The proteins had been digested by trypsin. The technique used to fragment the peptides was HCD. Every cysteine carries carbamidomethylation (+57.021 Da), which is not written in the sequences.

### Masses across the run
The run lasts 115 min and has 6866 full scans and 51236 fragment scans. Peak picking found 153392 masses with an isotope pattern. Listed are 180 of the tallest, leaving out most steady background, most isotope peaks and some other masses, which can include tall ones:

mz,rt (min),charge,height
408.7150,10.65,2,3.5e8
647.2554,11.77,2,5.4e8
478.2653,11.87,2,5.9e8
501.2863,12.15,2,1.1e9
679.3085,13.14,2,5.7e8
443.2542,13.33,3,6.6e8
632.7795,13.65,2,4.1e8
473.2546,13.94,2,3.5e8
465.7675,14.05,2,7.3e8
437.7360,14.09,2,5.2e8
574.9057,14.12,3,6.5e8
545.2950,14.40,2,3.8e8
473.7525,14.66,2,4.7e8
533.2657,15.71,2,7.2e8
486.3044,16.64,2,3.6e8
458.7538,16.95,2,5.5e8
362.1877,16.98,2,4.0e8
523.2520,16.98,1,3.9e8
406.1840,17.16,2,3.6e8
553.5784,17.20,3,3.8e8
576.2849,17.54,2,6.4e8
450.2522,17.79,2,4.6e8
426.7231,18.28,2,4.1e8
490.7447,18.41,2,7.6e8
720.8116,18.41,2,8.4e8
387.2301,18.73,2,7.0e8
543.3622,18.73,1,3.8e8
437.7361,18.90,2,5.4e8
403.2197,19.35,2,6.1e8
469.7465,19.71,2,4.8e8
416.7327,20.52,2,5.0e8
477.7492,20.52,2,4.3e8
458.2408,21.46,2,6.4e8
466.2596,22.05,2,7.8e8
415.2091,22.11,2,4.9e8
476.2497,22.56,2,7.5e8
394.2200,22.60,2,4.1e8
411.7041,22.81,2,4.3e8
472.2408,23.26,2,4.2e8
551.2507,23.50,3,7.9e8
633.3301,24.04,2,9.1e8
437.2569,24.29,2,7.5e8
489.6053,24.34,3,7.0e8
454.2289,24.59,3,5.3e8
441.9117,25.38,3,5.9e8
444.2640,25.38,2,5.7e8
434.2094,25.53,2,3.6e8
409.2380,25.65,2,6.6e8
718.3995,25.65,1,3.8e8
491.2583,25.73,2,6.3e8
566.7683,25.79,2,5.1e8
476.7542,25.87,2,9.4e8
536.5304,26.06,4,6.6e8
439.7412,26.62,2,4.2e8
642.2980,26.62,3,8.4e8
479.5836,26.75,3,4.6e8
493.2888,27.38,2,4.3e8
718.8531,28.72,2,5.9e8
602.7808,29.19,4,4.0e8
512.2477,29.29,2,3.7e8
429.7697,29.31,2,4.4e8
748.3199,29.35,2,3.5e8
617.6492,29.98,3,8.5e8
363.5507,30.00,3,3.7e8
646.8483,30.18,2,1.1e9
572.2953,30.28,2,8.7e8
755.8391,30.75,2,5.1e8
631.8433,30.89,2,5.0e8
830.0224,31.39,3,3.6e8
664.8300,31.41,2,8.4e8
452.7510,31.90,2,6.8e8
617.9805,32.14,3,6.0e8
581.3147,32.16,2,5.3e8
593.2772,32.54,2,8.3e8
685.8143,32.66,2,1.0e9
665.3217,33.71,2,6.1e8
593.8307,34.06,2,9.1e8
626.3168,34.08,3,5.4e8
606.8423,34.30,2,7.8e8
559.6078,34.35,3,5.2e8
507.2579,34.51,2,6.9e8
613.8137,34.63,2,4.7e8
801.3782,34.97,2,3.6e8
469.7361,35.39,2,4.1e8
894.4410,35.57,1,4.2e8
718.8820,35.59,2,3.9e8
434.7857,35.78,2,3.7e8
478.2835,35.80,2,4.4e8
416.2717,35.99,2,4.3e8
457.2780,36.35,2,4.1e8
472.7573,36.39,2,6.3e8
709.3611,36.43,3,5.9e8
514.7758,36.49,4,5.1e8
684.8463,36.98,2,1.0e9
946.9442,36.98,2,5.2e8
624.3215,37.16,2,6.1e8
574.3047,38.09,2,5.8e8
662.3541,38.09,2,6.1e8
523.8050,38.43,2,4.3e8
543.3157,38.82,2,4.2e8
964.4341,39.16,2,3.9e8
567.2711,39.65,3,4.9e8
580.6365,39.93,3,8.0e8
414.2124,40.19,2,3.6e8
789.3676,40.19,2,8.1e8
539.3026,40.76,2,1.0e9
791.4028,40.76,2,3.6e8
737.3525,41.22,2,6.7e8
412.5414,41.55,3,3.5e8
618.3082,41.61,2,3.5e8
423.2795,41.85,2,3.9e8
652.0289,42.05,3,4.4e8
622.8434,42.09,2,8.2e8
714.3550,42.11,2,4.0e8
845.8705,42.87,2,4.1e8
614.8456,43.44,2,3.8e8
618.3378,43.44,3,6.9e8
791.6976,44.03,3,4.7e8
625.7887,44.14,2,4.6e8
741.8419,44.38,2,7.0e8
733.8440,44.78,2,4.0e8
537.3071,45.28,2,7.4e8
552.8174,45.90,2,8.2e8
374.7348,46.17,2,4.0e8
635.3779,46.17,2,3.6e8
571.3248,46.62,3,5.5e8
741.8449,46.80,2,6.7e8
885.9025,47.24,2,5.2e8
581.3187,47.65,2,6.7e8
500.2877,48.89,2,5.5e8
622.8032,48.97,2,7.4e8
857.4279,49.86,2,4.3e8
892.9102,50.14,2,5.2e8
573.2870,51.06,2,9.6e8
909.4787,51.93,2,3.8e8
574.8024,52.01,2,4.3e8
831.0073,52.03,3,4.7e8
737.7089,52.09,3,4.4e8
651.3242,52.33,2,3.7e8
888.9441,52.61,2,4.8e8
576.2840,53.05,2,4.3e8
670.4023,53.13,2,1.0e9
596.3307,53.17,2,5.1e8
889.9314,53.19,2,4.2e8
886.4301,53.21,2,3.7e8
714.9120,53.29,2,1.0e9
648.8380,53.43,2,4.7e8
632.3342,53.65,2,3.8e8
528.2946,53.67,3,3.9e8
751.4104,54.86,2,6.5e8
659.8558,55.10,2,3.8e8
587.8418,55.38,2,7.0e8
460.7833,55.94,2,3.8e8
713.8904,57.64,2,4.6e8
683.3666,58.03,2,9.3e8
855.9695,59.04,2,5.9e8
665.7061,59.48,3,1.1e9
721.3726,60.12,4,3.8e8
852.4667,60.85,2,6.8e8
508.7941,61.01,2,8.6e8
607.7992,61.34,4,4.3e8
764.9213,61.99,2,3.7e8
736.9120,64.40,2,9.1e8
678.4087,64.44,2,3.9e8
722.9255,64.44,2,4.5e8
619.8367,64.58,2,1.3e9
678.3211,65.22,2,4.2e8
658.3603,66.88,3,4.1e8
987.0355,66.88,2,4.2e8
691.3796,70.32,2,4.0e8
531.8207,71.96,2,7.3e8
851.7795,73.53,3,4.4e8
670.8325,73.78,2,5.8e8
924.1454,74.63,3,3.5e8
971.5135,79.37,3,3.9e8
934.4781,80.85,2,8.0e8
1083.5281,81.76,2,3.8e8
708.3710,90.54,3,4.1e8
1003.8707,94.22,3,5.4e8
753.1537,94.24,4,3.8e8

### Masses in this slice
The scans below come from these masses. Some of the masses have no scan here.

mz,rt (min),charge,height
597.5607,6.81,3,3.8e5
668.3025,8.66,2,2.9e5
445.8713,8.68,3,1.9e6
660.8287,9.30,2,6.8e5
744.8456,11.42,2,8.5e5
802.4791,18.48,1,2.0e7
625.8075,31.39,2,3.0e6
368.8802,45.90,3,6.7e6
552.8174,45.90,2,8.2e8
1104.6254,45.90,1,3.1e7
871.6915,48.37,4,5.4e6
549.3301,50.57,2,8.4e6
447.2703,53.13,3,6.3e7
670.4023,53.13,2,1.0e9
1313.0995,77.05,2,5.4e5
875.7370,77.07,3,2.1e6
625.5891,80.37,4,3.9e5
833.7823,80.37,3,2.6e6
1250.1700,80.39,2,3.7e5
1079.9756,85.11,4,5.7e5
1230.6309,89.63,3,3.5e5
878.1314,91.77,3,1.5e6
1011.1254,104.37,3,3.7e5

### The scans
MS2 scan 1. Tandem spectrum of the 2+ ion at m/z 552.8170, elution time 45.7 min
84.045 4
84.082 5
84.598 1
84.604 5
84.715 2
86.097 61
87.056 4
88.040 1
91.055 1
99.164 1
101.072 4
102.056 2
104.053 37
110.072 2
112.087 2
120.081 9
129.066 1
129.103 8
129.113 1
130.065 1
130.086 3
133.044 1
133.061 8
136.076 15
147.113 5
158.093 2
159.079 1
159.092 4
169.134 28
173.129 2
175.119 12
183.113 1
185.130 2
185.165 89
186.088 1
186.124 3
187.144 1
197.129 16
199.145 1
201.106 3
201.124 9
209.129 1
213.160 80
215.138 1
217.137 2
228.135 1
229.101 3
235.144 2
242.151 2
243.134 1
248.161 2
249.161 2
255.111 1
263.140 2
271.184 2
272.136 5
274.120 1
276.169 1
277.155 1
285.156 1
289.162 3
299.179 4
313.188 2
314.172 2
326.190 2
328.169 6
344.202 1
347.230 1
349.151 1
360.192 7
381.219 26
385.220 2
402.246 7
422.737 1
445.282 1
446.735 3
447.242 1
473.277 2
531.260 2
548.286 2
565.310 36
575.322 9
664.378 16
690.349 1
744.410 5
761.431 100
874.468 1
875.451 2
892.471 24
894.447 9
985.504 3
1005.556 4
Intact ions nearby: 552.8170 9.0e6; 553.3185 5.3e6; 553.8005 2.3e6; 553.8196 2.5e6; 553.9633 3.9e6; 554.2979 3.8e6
Peak labels: 175.119 [y1+] | 289.162 [y2+] | 402.246 [y3+] | 565.310 [y4+] | 664.378 [y5+] | 761.431 [y6+] | 381.219 [y6++] | 892.471 [y7+] | 446.735 [y7++] | 1005.556 [y8+] | 213.160 [b2+] | 344.202 [b3+] | 158.093 [y1-NH3+] | 272.136 [y2-NH3+] | 385.220 [y3-NH3+] | 548.286 [y4-NH3+] | 744.410 [y6-NH3+] | 875.451 [y7-NH3+] | 326.190 [b3-H2O+] | 185.165 [a2+] | 169.134 [internal PV-CO] | 197.129 [internal PV] | 201.106 [internal MP-CO] | 228.135 [internal LN] | 229.101 [internal MP] | 235.144 [internal VY-CO] | 249.161 [internal YL-CO] | 263.140 [internal VY] | 277.155 [internal YL] | 328.169 [internal MPV] | 360.192 [internal PVY] | 473.277 [internal PVYL] | 86.097 [imm. L/I] | 87.056 [imm. N] | 104.053 [imm. M] | 112.087 [imm. R-NH3] | 129.113 [imm. R] | 136.076 [imm. Y]
Potential peptides:
#1 VLMPVYLNR (99%)

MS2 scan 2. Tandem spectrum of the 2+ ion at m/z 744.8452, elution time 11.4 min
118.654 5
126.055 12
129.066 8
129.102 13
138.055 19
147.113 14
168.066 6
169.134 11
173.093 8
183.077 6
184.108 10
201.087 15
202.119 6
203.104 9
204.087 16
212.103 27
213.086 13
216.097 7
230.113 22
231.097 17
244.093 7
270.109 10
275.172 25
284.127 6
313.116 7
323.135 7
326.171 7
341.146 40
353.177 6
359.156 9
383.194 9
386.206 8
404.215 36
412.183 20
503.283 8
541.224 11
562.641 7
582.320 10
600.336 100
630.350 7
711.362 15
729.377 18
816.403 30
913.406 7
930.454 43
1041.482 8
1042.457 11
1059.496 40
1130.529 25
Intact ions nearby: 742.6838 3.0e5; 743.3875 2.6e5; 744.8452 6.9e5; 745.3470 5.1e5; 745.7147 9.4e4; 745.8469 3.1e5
Peak labels: 147.113 [y1+] | 275.172 [y3+] | 404.215 [y4+] | 503.283 [y5+] | 600.336 [y6+] | 729.377 [y7+] | 816.403 [y8+] | 930.454 [y9+] | 1059.496 [y10+] | 1130.529 [y11+] | 129.066 [b2+] | 230.113 [b3+] | 359.156 [b4+] | 129.102 [y1-H2O+] | 386.206 [y4-H2O+] | 582.320 [y6-H2O+] | 711.362 [y7-H2O+] | 1041.482 [y10-H2O+] | 212.103 [b3-H2O+] | 341.146 [b4-H2O+] | 412.183 [b5-H2O+] | 541.224 [b6-H2O+] | 202.119 [a3+] | 173.093 [internal EA-CO] | 183.077 [internal EA-H2O] | 201.087 [internal EA] | 203.104 [internal TE-CO] | 213.086 [internal TE-H2O] | 216.097 [internal EN-CO] | 231.097 [internal TE] | 244.093 [internal EN] | 326.171 [internal EPV] | 383.194 [internal PVEG]
Potential peptides:
#1 AGTEAENSEPVEGAK (99%)

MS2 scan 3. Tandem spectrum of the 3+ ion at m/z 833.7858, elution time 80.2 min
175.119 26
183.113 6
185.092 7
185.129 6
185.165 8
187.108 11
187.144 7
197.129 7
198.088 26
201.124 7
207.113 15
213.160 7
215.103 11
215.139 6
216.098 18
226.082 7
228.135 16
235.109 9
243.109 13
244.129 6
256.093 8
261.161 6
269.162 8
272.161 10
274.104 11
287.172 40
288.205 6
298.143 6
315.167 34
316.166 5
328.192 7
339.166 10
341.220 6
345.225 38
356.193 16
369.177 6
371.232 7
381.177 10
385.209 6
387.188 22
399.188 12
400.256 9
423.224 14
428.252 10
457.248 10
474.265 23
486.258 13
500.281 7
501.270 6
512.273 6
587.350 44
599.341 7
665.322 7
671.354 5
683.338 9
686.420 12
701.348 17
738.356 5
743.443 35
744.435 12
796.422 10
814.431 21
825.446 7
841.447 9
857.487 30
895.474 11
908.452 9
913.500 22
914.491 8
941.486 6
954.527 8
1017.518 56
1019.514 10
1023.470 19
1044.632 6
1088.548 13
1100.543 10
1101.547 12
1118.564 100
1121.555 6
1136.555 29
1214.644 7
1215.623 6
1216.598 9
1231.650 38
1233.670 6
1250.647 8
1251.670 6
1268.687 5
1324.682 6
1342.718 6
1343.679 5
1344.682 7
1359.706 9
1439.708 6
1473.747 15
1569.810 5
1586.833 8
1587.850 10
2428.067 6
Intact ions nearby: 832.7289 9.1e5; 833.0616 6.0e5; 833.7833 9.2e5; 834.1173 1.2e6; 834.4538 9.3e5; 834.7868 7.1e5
Peak labels: 175.119 [y1+] | 288.205 [y2+] | 345.225 [y3+] | 474.265 [y4+] | 587.350 [y5+] | 686.420 [y6+] | 743.443 [y7+] | 857.487 [y8+] | 1017.518 [y9+] | 1118.564 [y10+] | 1231.650 [y11+] | 1359.706 [y12+] | 1473.747 [y13+] | 1586.833 [y14+] | 1214.644 [y23++] | 216.098 [b3+] | 315.167 [b4+] | 428.252 [b5+] | 701.348 [b8+] | 814.431 [b9+] | 913.500 [b10+] | 1268.687 [b13+] | 1101.547 [y10-NH3+] | 671.354 [y12-H2O++] | 1569.810 [y14-NH3+] | 198.088 [b3-H2O+] | 683.338 [b8-H2O+] | 796.422 [b9-H2O+] | 1251.670 [b13-NH3+] | 287.172 [a4+] | 400.256 [a5+] | 185.129 [internal AL] | 185.165 [internal VI-CO] | 187.144 [internal LT-CO] | 197.129 [internal LT-H2O] | 213.160 [internal VI] | 215.139 [internal LT] | 228.135 [internal LN] | 243.109 [internal NQ] | 244.129 [internal SGV] | 256.093 [internal DSA-H2O] | 272.161 [internal SAL] | 274.104 [internal DSA] | 356.193 [internal LNQ] | 371.232 [internal SALV] | 385.209 [internal GVID] | 387.188 [internal IDSA] | 1587.850 [y14+ isotope]
Potential peptides:
#1 ASGVIDSALVLNQLTCNGVLEGIR (99%)

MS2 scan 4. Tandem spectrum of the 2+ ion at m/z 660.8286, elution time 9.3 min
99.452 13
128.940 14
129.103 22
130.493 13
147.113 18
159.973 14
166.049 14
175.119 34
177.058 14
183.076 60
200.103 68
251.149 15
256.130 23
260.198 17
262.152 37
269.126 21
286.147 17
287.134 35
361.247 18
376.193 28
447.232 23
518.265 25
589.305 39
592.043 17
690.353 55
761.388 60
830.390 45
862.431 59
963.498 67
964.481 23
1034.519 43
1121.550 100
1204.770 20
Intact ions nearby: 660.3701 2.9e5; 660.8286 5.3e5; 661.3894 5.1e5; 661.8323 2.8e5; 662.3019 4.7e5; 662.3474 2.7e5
Peak labels: 175.119 [y1+] | 262.152 [y2+] | 376.193 [y4+] | 447.232 [y5+] | 518.265 [y6+] | 589.305 [y7+] | 690.353 [y8+] | 761.388 [y9+] | 862.431 [y10+] | 963.498 [y11+] | 1034.519 [y12+] | 1121.550 [y13+] | 200.103 [b2+] | 287.134 [b3+] | 286.147 [y7-H2O++] | 183.076 [b2-NH3+] | 269.126 [b3-H2O+]
Potential peptides:
#1 AQSATTATAAAGGSR (99%)

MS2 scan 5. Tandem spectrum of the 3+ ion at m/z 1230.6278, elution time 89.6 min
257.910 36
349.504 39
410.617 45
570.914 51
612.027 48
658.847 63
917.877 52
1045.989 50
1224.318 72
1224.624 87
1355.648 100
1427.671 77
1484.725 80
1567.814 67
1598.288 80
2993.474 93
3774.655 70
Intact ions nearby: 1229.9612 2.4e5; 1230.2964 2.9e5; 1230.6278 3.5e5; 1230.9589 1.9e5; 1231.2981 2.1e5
Peak labels: 658.847 [y11++] | 1355.648 [b12+] | 1567.814 [b14+] | 1427.671 [b26++]
Potential peptides:
#1 ELDEEGLRNDAILVAGSFNSQLHETDLLNYLAK as its M+2 isotope (55%)

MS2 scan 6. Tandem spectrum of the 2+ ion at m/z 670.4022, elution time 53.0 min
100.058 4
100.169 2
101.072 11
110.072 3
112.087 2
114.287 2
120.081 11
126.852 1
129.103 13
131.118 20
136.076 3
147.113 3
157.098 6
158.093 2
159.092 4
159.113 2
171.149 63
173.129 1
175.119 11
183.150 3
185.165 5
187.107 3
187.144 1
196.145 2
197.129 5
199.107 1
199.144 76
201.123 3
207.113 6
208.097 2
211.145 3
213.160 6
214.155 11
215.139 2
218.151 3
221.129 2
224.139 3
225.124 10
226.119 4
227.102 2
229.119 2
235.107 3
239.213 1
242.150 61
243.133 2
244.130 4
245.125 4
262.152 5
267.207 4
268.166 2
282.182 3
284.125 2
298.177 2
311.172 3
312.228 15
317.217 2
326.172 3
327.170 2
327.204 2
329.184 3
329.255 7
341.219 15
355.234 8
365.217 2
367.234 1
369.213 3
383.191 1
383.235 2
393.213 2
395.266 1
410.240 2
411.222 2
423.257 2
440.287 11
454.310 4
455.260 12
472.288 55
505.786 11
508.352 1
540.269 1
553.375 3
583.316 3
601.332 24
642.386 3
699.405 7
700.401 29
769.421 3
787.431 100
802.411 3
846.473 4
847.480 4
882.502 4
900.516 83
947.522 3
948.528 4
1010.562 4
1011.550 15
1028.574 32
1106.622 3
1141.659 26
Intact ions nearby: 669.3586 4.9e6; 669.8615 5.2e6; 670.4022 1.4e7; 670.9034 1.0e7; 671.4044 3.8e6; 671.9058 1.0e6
Peak labels: 175.119 [y1+] | 262.152 [y2+] | 472.288 [y4+] | 601.332 [y5+] | 700.401 [y6+] | 787.431 [y7+] | 900.516 [y8+] | 1028.574 [y9+] | 1141.659 [y10+] | 199.144 [b2+] | 312.228 [b3+] | 440.287 [b4+] | 553.375 [b5+] | 158.093 [y1-NH3+] | 245.125 [y2-NH3+] | 455.260 [y4-NH3+] | 583.316 [y5-H2O+] | 769.421 [y7-H2O+] | 882.502 [y8-H2O+] | 1010.562 [y9-H2O+] | 1011.550 [y9-NH3+] | 505.786 [y9-H2O++] | 423.257 [b4-NH3+] | 171.149 [a2+] | 159.113 [internal SV-CO] | 173.129 [internal LS-CO] | 183.150 [internal PL-CO] | 185.165 [internal VL-CO] | 187.107 [internal SV] | 199.107 [internal EP-CO] | 201.123 [internal LS] | 211.145 [internal PL] | 213.160 [internal VL] | 214.155 [internal LQ-CO] | 227.102 [internal EP] | 229.119 [internal VE] | 242.150 [internal LQ] | 298.177 [internal PLS] | 311.172 [internal QLS-H2O] | 326.172 [internal VEP] | 329.184 [internal QLS] | 341.219 [internal VLQ] | 355.234 [internal LQL] | 101.072 [imm. Q] | 112.087 [imm. R-NH3]
Potential peptides:
#1 VVLQLSVEPLSR (99%)

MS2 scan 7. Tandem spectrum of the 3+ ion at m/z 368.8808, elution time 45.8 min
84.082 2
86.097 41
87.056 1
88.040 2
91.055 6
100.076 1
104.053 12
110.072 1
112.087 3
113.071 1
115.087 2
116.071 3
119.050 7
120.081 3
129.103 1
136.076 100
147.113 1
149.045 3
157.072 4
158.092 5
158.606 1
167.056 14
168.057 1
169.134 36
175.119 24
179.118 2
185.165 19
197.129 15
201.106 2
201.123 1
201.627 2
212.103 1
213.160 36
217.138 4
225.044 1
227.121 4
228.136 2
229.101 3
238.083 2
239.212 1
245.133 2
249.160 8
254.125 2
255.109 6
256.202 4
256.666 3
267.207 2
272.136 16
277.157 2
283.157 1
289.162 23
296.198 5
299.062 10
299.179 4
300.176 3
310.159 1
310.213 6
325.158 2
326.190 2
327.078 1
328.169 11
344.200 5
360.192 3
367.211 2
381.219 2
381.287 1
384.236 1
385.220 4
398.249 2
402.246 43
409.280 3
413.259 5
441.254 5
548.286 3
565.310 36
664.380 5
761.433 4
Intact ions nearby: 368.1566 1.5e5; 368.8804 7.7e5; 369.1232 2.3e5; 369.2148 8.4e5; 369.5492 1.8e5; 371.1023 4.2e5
Same neutral mass as scan 1, at another charge and at about the same time. Recurring here: that scan's b3+, y1+, y2+, y3+, y4+, y5+, y6+ and y6++.
Peak labels: 175.119 [y1+] | 289.162 [y2+] | 402.246 [y3+] | 201.627 [y3++] | 565.310 [y4+] | 283.157 [y4++] | 664.380 [y5+] | 761.433 [y6+] | 381.219 [y6++] | 213.160 [b2+] | 344.200 [b3+] | 441.254 [b4+] | 158.092 [y1-NH3+] | 272.136 [y2-NH3+] | 384.236 [y3-H2O+] | 385.220 [y3-NH3+] | 548.286 [y4-NH3+] | 326.190 [b3-H2O+] | 185.165 [a2+] | 413.259 [a4+] | 169.134 [internal PV-CO] | 197.129 [internal PV] | 201.106 [internal MP-CO] | 217.138 [internal LM-CO] | 228.136 [internal LN] | 229.101 [internal MP] | 245.133 [internal LM] | 249.160 [internal YL-CO] | 277.157 [internal YL] | 328.169 [internal MPV] | 360.192 [internal PVY] | 86.097 [imm. L/I] | 87.056 [imm. N] | 104.053 [imm. M] | 112.087 [imm. R-NH3] | 136.076 [imm. Y]
Potential peptides:
#1 VLMPVYLNR (99%)

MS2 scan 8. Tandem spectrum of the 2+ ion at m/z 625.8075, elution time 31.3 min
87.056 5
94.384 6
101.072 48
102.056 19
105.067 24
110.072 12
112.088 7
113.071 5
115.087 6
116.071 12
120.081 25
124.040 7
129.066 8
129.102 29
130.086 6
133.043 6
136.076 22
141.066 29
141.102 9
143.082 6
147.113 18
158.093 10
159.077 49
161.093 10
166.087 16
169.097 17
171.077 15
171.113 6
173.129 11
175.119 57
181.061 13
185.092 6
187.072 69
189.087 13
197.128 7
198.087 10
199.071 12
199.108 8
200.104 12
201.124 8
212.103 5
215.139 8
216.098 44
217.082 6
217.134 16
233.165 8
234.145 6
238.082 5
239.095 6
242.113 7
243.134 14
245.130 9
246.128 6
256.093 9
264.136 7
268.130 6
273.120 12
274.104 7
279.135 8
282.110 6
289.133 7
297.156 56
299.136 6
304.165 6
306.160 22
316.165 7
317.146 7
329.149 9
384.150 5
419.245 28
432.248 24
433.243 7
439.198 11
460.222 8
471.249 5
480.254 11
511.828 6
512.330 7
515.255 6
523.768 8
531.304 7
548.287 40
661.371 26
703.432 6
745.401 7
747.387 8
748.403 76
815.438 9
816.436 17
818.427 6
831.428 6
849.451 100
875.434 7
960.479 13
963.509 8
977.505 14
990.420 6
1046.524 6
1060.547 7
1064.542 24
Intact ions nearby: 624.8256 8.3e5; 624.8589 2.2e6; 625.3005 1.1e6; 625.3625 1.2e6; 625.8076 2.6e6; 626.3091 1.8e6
Peak labels: 175.119 [y1+] | 306.160 [y2+] | 419.245 [y3+] | 548.287 [y4+] | 661.371 [y5+] | 748.403 [y6+] | 849.451 [y7+] | 977.505 [y8+] | 1064.542 [y9+] | 187.072 [b2+] | 274.104 [b3+] | 158.093 [y1-NH3+] | 289.133 [y2-NH3+] | 960.479 [y8-NH3+] | 480.254 [y8-H2O++] | 1046.524 [y9-H2O+] | 523.768 [y9-H2O++] | 256.093 [b3-H2O+] | 384.150 [b4-H2O+] | 159.077 [a2+] | 299.136 [internal SQT-H2O] | 317.146 [internal SQT] | 101.072 [imm. Q] | 102.056 [imm. E] | 112.088 [imm. R-NH3]
Potential peptides:
#1 GESQTSLEIMR (99%)

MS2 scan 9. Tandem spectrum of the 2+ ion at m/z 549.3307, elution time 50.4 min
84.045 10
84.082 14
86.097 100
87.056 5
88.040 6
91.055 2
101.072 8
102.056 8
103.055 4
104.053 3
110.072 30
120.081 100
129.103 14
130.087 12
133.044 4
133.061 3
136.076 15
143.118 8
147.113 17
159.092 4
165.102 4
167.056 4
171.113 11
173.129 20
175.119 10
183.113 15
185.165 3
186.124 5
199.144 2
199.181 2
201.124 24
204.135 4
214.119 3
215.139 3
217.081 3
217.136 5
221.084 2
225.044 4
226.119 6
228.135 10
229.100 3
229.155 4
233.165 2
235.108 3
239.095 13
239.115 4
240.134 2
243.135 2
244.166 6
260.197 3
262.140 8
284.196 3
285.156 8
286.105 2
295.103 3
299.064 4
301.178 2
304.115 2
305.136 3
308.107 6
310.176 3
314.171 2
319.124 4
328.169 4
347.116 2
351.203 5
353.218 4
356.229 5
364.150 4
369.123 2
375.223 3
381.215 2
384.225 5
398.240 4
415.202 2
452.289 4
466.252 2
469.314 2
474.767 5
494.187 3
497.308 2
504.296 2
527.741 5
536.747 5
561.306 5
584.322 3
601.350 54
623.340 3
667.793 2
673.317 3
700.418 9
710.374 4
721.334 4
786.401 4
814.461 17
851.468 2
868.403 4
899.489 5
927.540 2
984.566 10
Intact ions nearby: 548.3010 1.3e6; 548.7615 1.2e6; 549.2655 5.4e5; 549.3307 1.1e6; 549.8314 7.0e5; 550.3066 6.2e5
Peak labels: 175.119 [y1+] | 504.296 [y4+] | 601.350 [y5+] | 301.178 [y5++] | 700.418 [y6+] | 814.461 [y7+] | 927.540 [y8+] | 984.566 [y9+] | 171.113 [b2+] | 284.196 [b3+] | 398.240 [b4+] | 497.308 [b5+] | 356.229 [y3-NH3+] | 584.322 [y5-NH3+] | 381.215 [b4-NH3+] | 143.118 [a2+] | 469.314 [a5+] | 285.156 [internal GLN] | 328.169 [internal VPM] | 384.225 [internal GLNV] | 86.097 [imm. L/I] | 87.056 [imm. N] | 104.053 [imm. M]
Potential peptides:
#1 IGLNVPMVVR (99%)

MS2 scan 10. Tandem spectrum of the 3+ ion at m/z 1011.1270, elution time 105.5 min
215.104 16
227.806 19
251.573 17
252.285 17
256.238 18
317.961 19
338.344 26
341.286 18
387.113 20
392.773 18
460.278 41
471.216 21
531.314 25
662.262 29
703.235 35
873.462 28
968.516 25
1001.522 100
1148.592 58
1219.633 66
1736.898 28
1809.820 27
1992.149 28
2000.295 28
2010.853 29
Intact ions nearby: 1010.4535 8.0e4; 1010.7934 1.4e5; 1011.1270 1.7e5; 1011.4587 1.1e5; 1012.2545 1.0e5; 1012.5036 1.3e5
Peak labels: no ion series assigned
Potential peptides: no confident match

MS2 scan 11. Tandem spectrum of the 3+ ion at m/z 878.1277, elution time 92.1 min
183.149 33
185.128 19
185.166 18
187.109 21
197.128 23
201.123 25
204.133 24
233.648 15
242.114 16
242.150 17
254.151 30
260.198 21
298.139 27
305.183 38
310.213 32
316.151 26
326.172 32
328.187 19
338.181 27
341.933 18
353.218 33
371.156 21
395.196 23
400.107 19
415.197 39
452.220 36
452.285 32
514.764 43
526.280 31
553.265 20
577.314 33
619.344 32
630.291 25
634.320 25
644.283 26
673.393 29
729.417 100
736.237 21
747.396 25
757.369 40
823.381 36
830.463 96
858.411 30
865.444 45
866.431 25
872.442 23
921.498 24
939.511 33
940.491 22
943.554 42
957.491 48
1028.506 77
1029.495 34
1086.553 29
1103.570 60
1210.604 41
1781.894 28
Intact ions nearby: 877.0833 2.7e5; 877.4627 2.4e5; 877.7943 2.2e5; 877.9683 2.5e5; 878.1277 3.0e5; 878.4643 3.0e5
Peak labels: 204.133 [y2+] | 305.183 [y3+] | 619.344 [y6+] | 747.396 [y7+] | 1103.570 [y10+] | 644.283 [b5+] | 757.369 [b6+] | 858.411 [b7+] | 957.491 [b8+] | 1028.506 [b9+] | 514.764 [b9++] | 187.109 [y2-NH3+] | 201.123 [y4-NH3++] | 1086.553 [y10-NH3+] | 1210.604 [b11-H2O+]
Potential peptides:
#1 TYNHQLTVAISWLNEIQNSLTGK as its M+2 isotope (90%)

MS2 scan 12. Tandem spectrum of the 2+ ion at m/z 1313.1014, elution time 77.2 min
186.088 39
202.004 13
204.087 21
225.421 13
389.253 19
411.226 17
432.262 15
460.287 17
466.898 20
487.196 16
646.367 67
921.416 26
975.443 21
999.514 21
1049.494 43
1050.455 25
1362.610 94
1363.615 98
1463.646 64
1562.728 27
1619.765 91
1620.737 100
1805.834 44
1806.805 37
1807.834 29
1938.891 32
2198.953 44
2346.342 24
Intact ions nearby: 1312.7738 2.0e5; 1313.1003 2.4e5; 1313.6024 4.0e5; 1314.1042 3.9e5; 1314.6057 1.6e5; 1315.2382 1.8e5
Peak labels: 389.253 [y3+] | 460.287 [y4+] | 646.367 [y5+] | 921.416 [y7+] | 1049.494 [y8+] | 1362.610 [y11+] | 1463.646 [y12+] | 1562.728 [y13+] | 1619.765 [y14+] | 1805.834 [y15+] | 2198.953 [y18+] | 186.088 [b2+] | 1363.615 [y11+ isotope]
Potential peptides:
#1 GQLQFDMWGVTPTDQCDWATLR (99%)

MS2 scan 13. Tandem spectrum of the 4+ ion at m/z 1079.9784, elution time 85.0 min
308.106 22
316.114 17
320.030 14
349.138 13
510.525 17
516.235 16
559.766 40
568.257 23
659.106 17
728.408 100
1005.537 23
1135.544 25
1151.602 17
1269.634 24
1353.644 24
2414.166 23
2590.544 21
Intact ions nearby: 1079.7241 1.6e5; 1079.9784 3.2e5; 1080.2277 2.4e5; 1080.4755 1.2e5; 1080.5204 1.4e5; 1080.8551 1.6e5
Peak labels: 728.408 [y6+] | 308.106 [b2+] | 316.114 [internal AED]
Potential peptides:
#1 FCIASNGAVNTLLSAEDVLSCCSNCGYGCEGGYPINAWK as its M+2 isotope (50%)

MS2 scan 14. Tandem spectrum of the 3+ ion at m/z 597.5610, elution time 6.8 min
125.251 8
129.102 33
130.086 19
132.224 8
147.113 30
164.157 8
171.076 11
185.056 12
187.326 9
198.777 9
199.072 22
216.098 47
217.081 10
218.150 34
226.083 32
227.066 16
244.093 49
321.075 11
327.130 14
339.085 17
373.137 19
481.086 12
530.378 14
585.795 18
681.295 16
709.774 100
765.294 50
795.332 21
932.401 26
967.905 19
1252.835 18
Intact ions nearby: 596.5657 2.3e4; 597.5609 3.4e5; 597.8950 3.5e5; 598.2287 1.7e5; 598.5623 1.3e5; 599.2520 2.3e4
Peak labels: 147.113 [y1+] | 218.150 [y2+] | 681.295 [y6+] | 795.332 [y7+] | 932.401 [y8+] | 709.774 [y12++] | 244.093 [b2+] | 373.137 [b3+] | 129.102 [y1-H2O+] | 130.086 [y1-NH3+] | 765.294 [y13-H2O++] | 226.083 [b2-H2O+] | 227.066 [b2-NH3+] | 216.098 [a2+] | 199.072 [internal SE-H2O] | 217.081 [internal SE] | 327.130 [internal PND]
Potential peptides:
#1 NEEPNDCHNSCSEAK (99%)

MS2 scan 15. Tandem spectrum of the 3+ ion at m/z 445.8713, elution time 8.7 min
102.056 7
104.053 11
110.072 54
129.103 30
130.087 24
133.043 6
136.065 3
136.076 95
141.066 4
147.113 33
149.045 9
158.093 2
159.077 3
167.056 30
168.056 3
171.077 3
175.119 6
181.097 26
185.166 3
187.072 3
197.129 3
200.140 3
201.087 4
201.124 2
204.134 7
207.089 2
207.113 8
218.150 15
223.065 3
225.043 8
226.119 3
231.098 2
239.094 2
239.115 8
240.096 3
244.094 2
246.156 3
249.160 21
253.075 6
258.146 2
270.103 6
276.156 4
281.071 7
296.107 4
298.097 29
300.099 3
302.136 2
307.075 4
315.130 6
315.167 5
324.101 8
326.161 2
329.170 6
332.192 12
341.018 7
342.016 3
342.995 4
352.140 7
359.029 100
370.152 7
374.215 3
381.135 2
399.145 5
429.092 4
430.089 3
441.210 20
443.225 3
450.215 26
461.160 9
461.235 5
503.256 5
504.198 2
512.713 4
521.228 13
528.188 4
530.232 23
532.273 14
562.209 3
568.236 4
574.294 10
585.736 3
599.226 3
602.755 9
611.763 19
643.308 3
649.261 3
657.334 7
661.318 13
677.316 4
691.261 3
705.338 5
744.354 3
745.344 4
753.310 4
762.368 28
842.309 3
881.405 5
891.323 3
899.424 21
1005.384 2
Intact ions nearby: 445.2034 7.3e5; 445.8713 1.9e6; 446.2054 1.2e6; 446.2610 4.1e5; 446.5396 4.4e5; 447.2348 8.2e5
Peak labels: 147.113 [y1+] | 218.150 [y2+] | 332.192 [y3+] | 461.235 [y4+] | 532.273 [y5+] | 661.318 [y6+] | 762.368 [y7+] | 899.424 [y8+] | 450.215 [y8++] | 530.232 [y9++] | 611.763 [y10++] | 129.103 [y1-H2O+] | 130.087 [y1-NH3+] | 200.140 [y2-H2O+] | 201.124 [y2-NH3+] | 315.167 [y3-NH3+] | 443.225 [y4-H2O+] | 643.308 [y6-H2O+] | 744.354 [y7-H2O+] | 745.344 [y7-NH3+] | 881.405 [y8-H2O+] | 441.210 [y8-H2O++] | 521.228 [y9-H2O++] | 602.755 [y10-H2O++] | 249.160 [a2+] | 201.087 [internal EA] | 231.098 [internal TE] | 239.115 [internal HT] | 244.094 [internal EN] | 270.103 [internal CH-CO] | 296.107 [internal YC-CO] | 298.097 [internal CH] | 302.136 [internal TEA] | 315.130 [internal AEN] | 324.101 [internal YC] | 381.135 [internal CHT-H2O] | 399.145 [internal CHT] | 461.160 [internal YCH] | 528.188 [internal CHTE] | 562.209 [internal YCHT] | 102.056 [imm. E] | 110.072 [imm. H] | 133.043 [imm. C(cam)] | 136.076 [imm. Y]
Potential peptides:
#1 IYCHTEAENAK (99%)

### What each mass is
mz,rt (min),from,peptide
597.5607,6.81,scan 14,NEEPNDCHNSCSEAK
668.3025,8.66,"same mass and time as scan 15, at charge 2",IYCHTEAENAK
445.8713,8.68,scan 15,IYCHTEAENAK
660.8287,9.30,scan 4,AQSATTATAAAGGSR
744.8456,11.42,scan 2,AGTEAENSEPVEGAK
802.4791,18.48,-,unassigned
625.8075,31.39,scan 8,GESQTSLEIMR
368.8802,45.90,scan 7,VLMPVYLNR
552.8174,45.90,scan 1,VLMPVYLNR
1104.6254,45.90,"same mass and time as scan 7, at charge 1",VLMPVYLNR
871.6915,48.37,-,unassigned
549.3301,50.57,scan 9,IGLNVPMVVR
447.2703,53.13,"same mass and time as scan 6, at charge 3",VVLQLSVEPLSR
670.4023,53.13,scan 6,VVLQLSVEPLSR
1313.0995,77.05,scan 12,GQLQFDMWGVTPTDQCDWATLR
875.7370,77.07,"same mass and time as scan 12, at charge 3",GQLQFDMWGVTPTDQCDWATLR
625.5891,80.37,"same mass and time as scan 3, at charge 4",ASGVIDSALVLNQLTCNGVLEGIR
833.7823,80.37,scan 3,ASGVIDSALVLNQLTCNGVLEGIR
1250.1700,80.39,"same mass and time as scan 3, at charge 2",ASGVIDSALVLNQLTCNGVLEGIR
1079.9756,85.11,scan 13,FCIASNGAVNTLLSAEDVLSCCSNCGYGCEGGYPINAWK as its M+2 isotope (uncertain)
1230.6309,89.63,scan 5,ELDEEGLRNDAILVAGSFNSQLHETDLLNYLAK as its M+2 isotope (uncertain)
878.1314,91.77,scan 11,TYNHQLTVAISWLNEIQNSLTGK as its M+2 isotope
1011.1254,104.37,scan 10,unassigned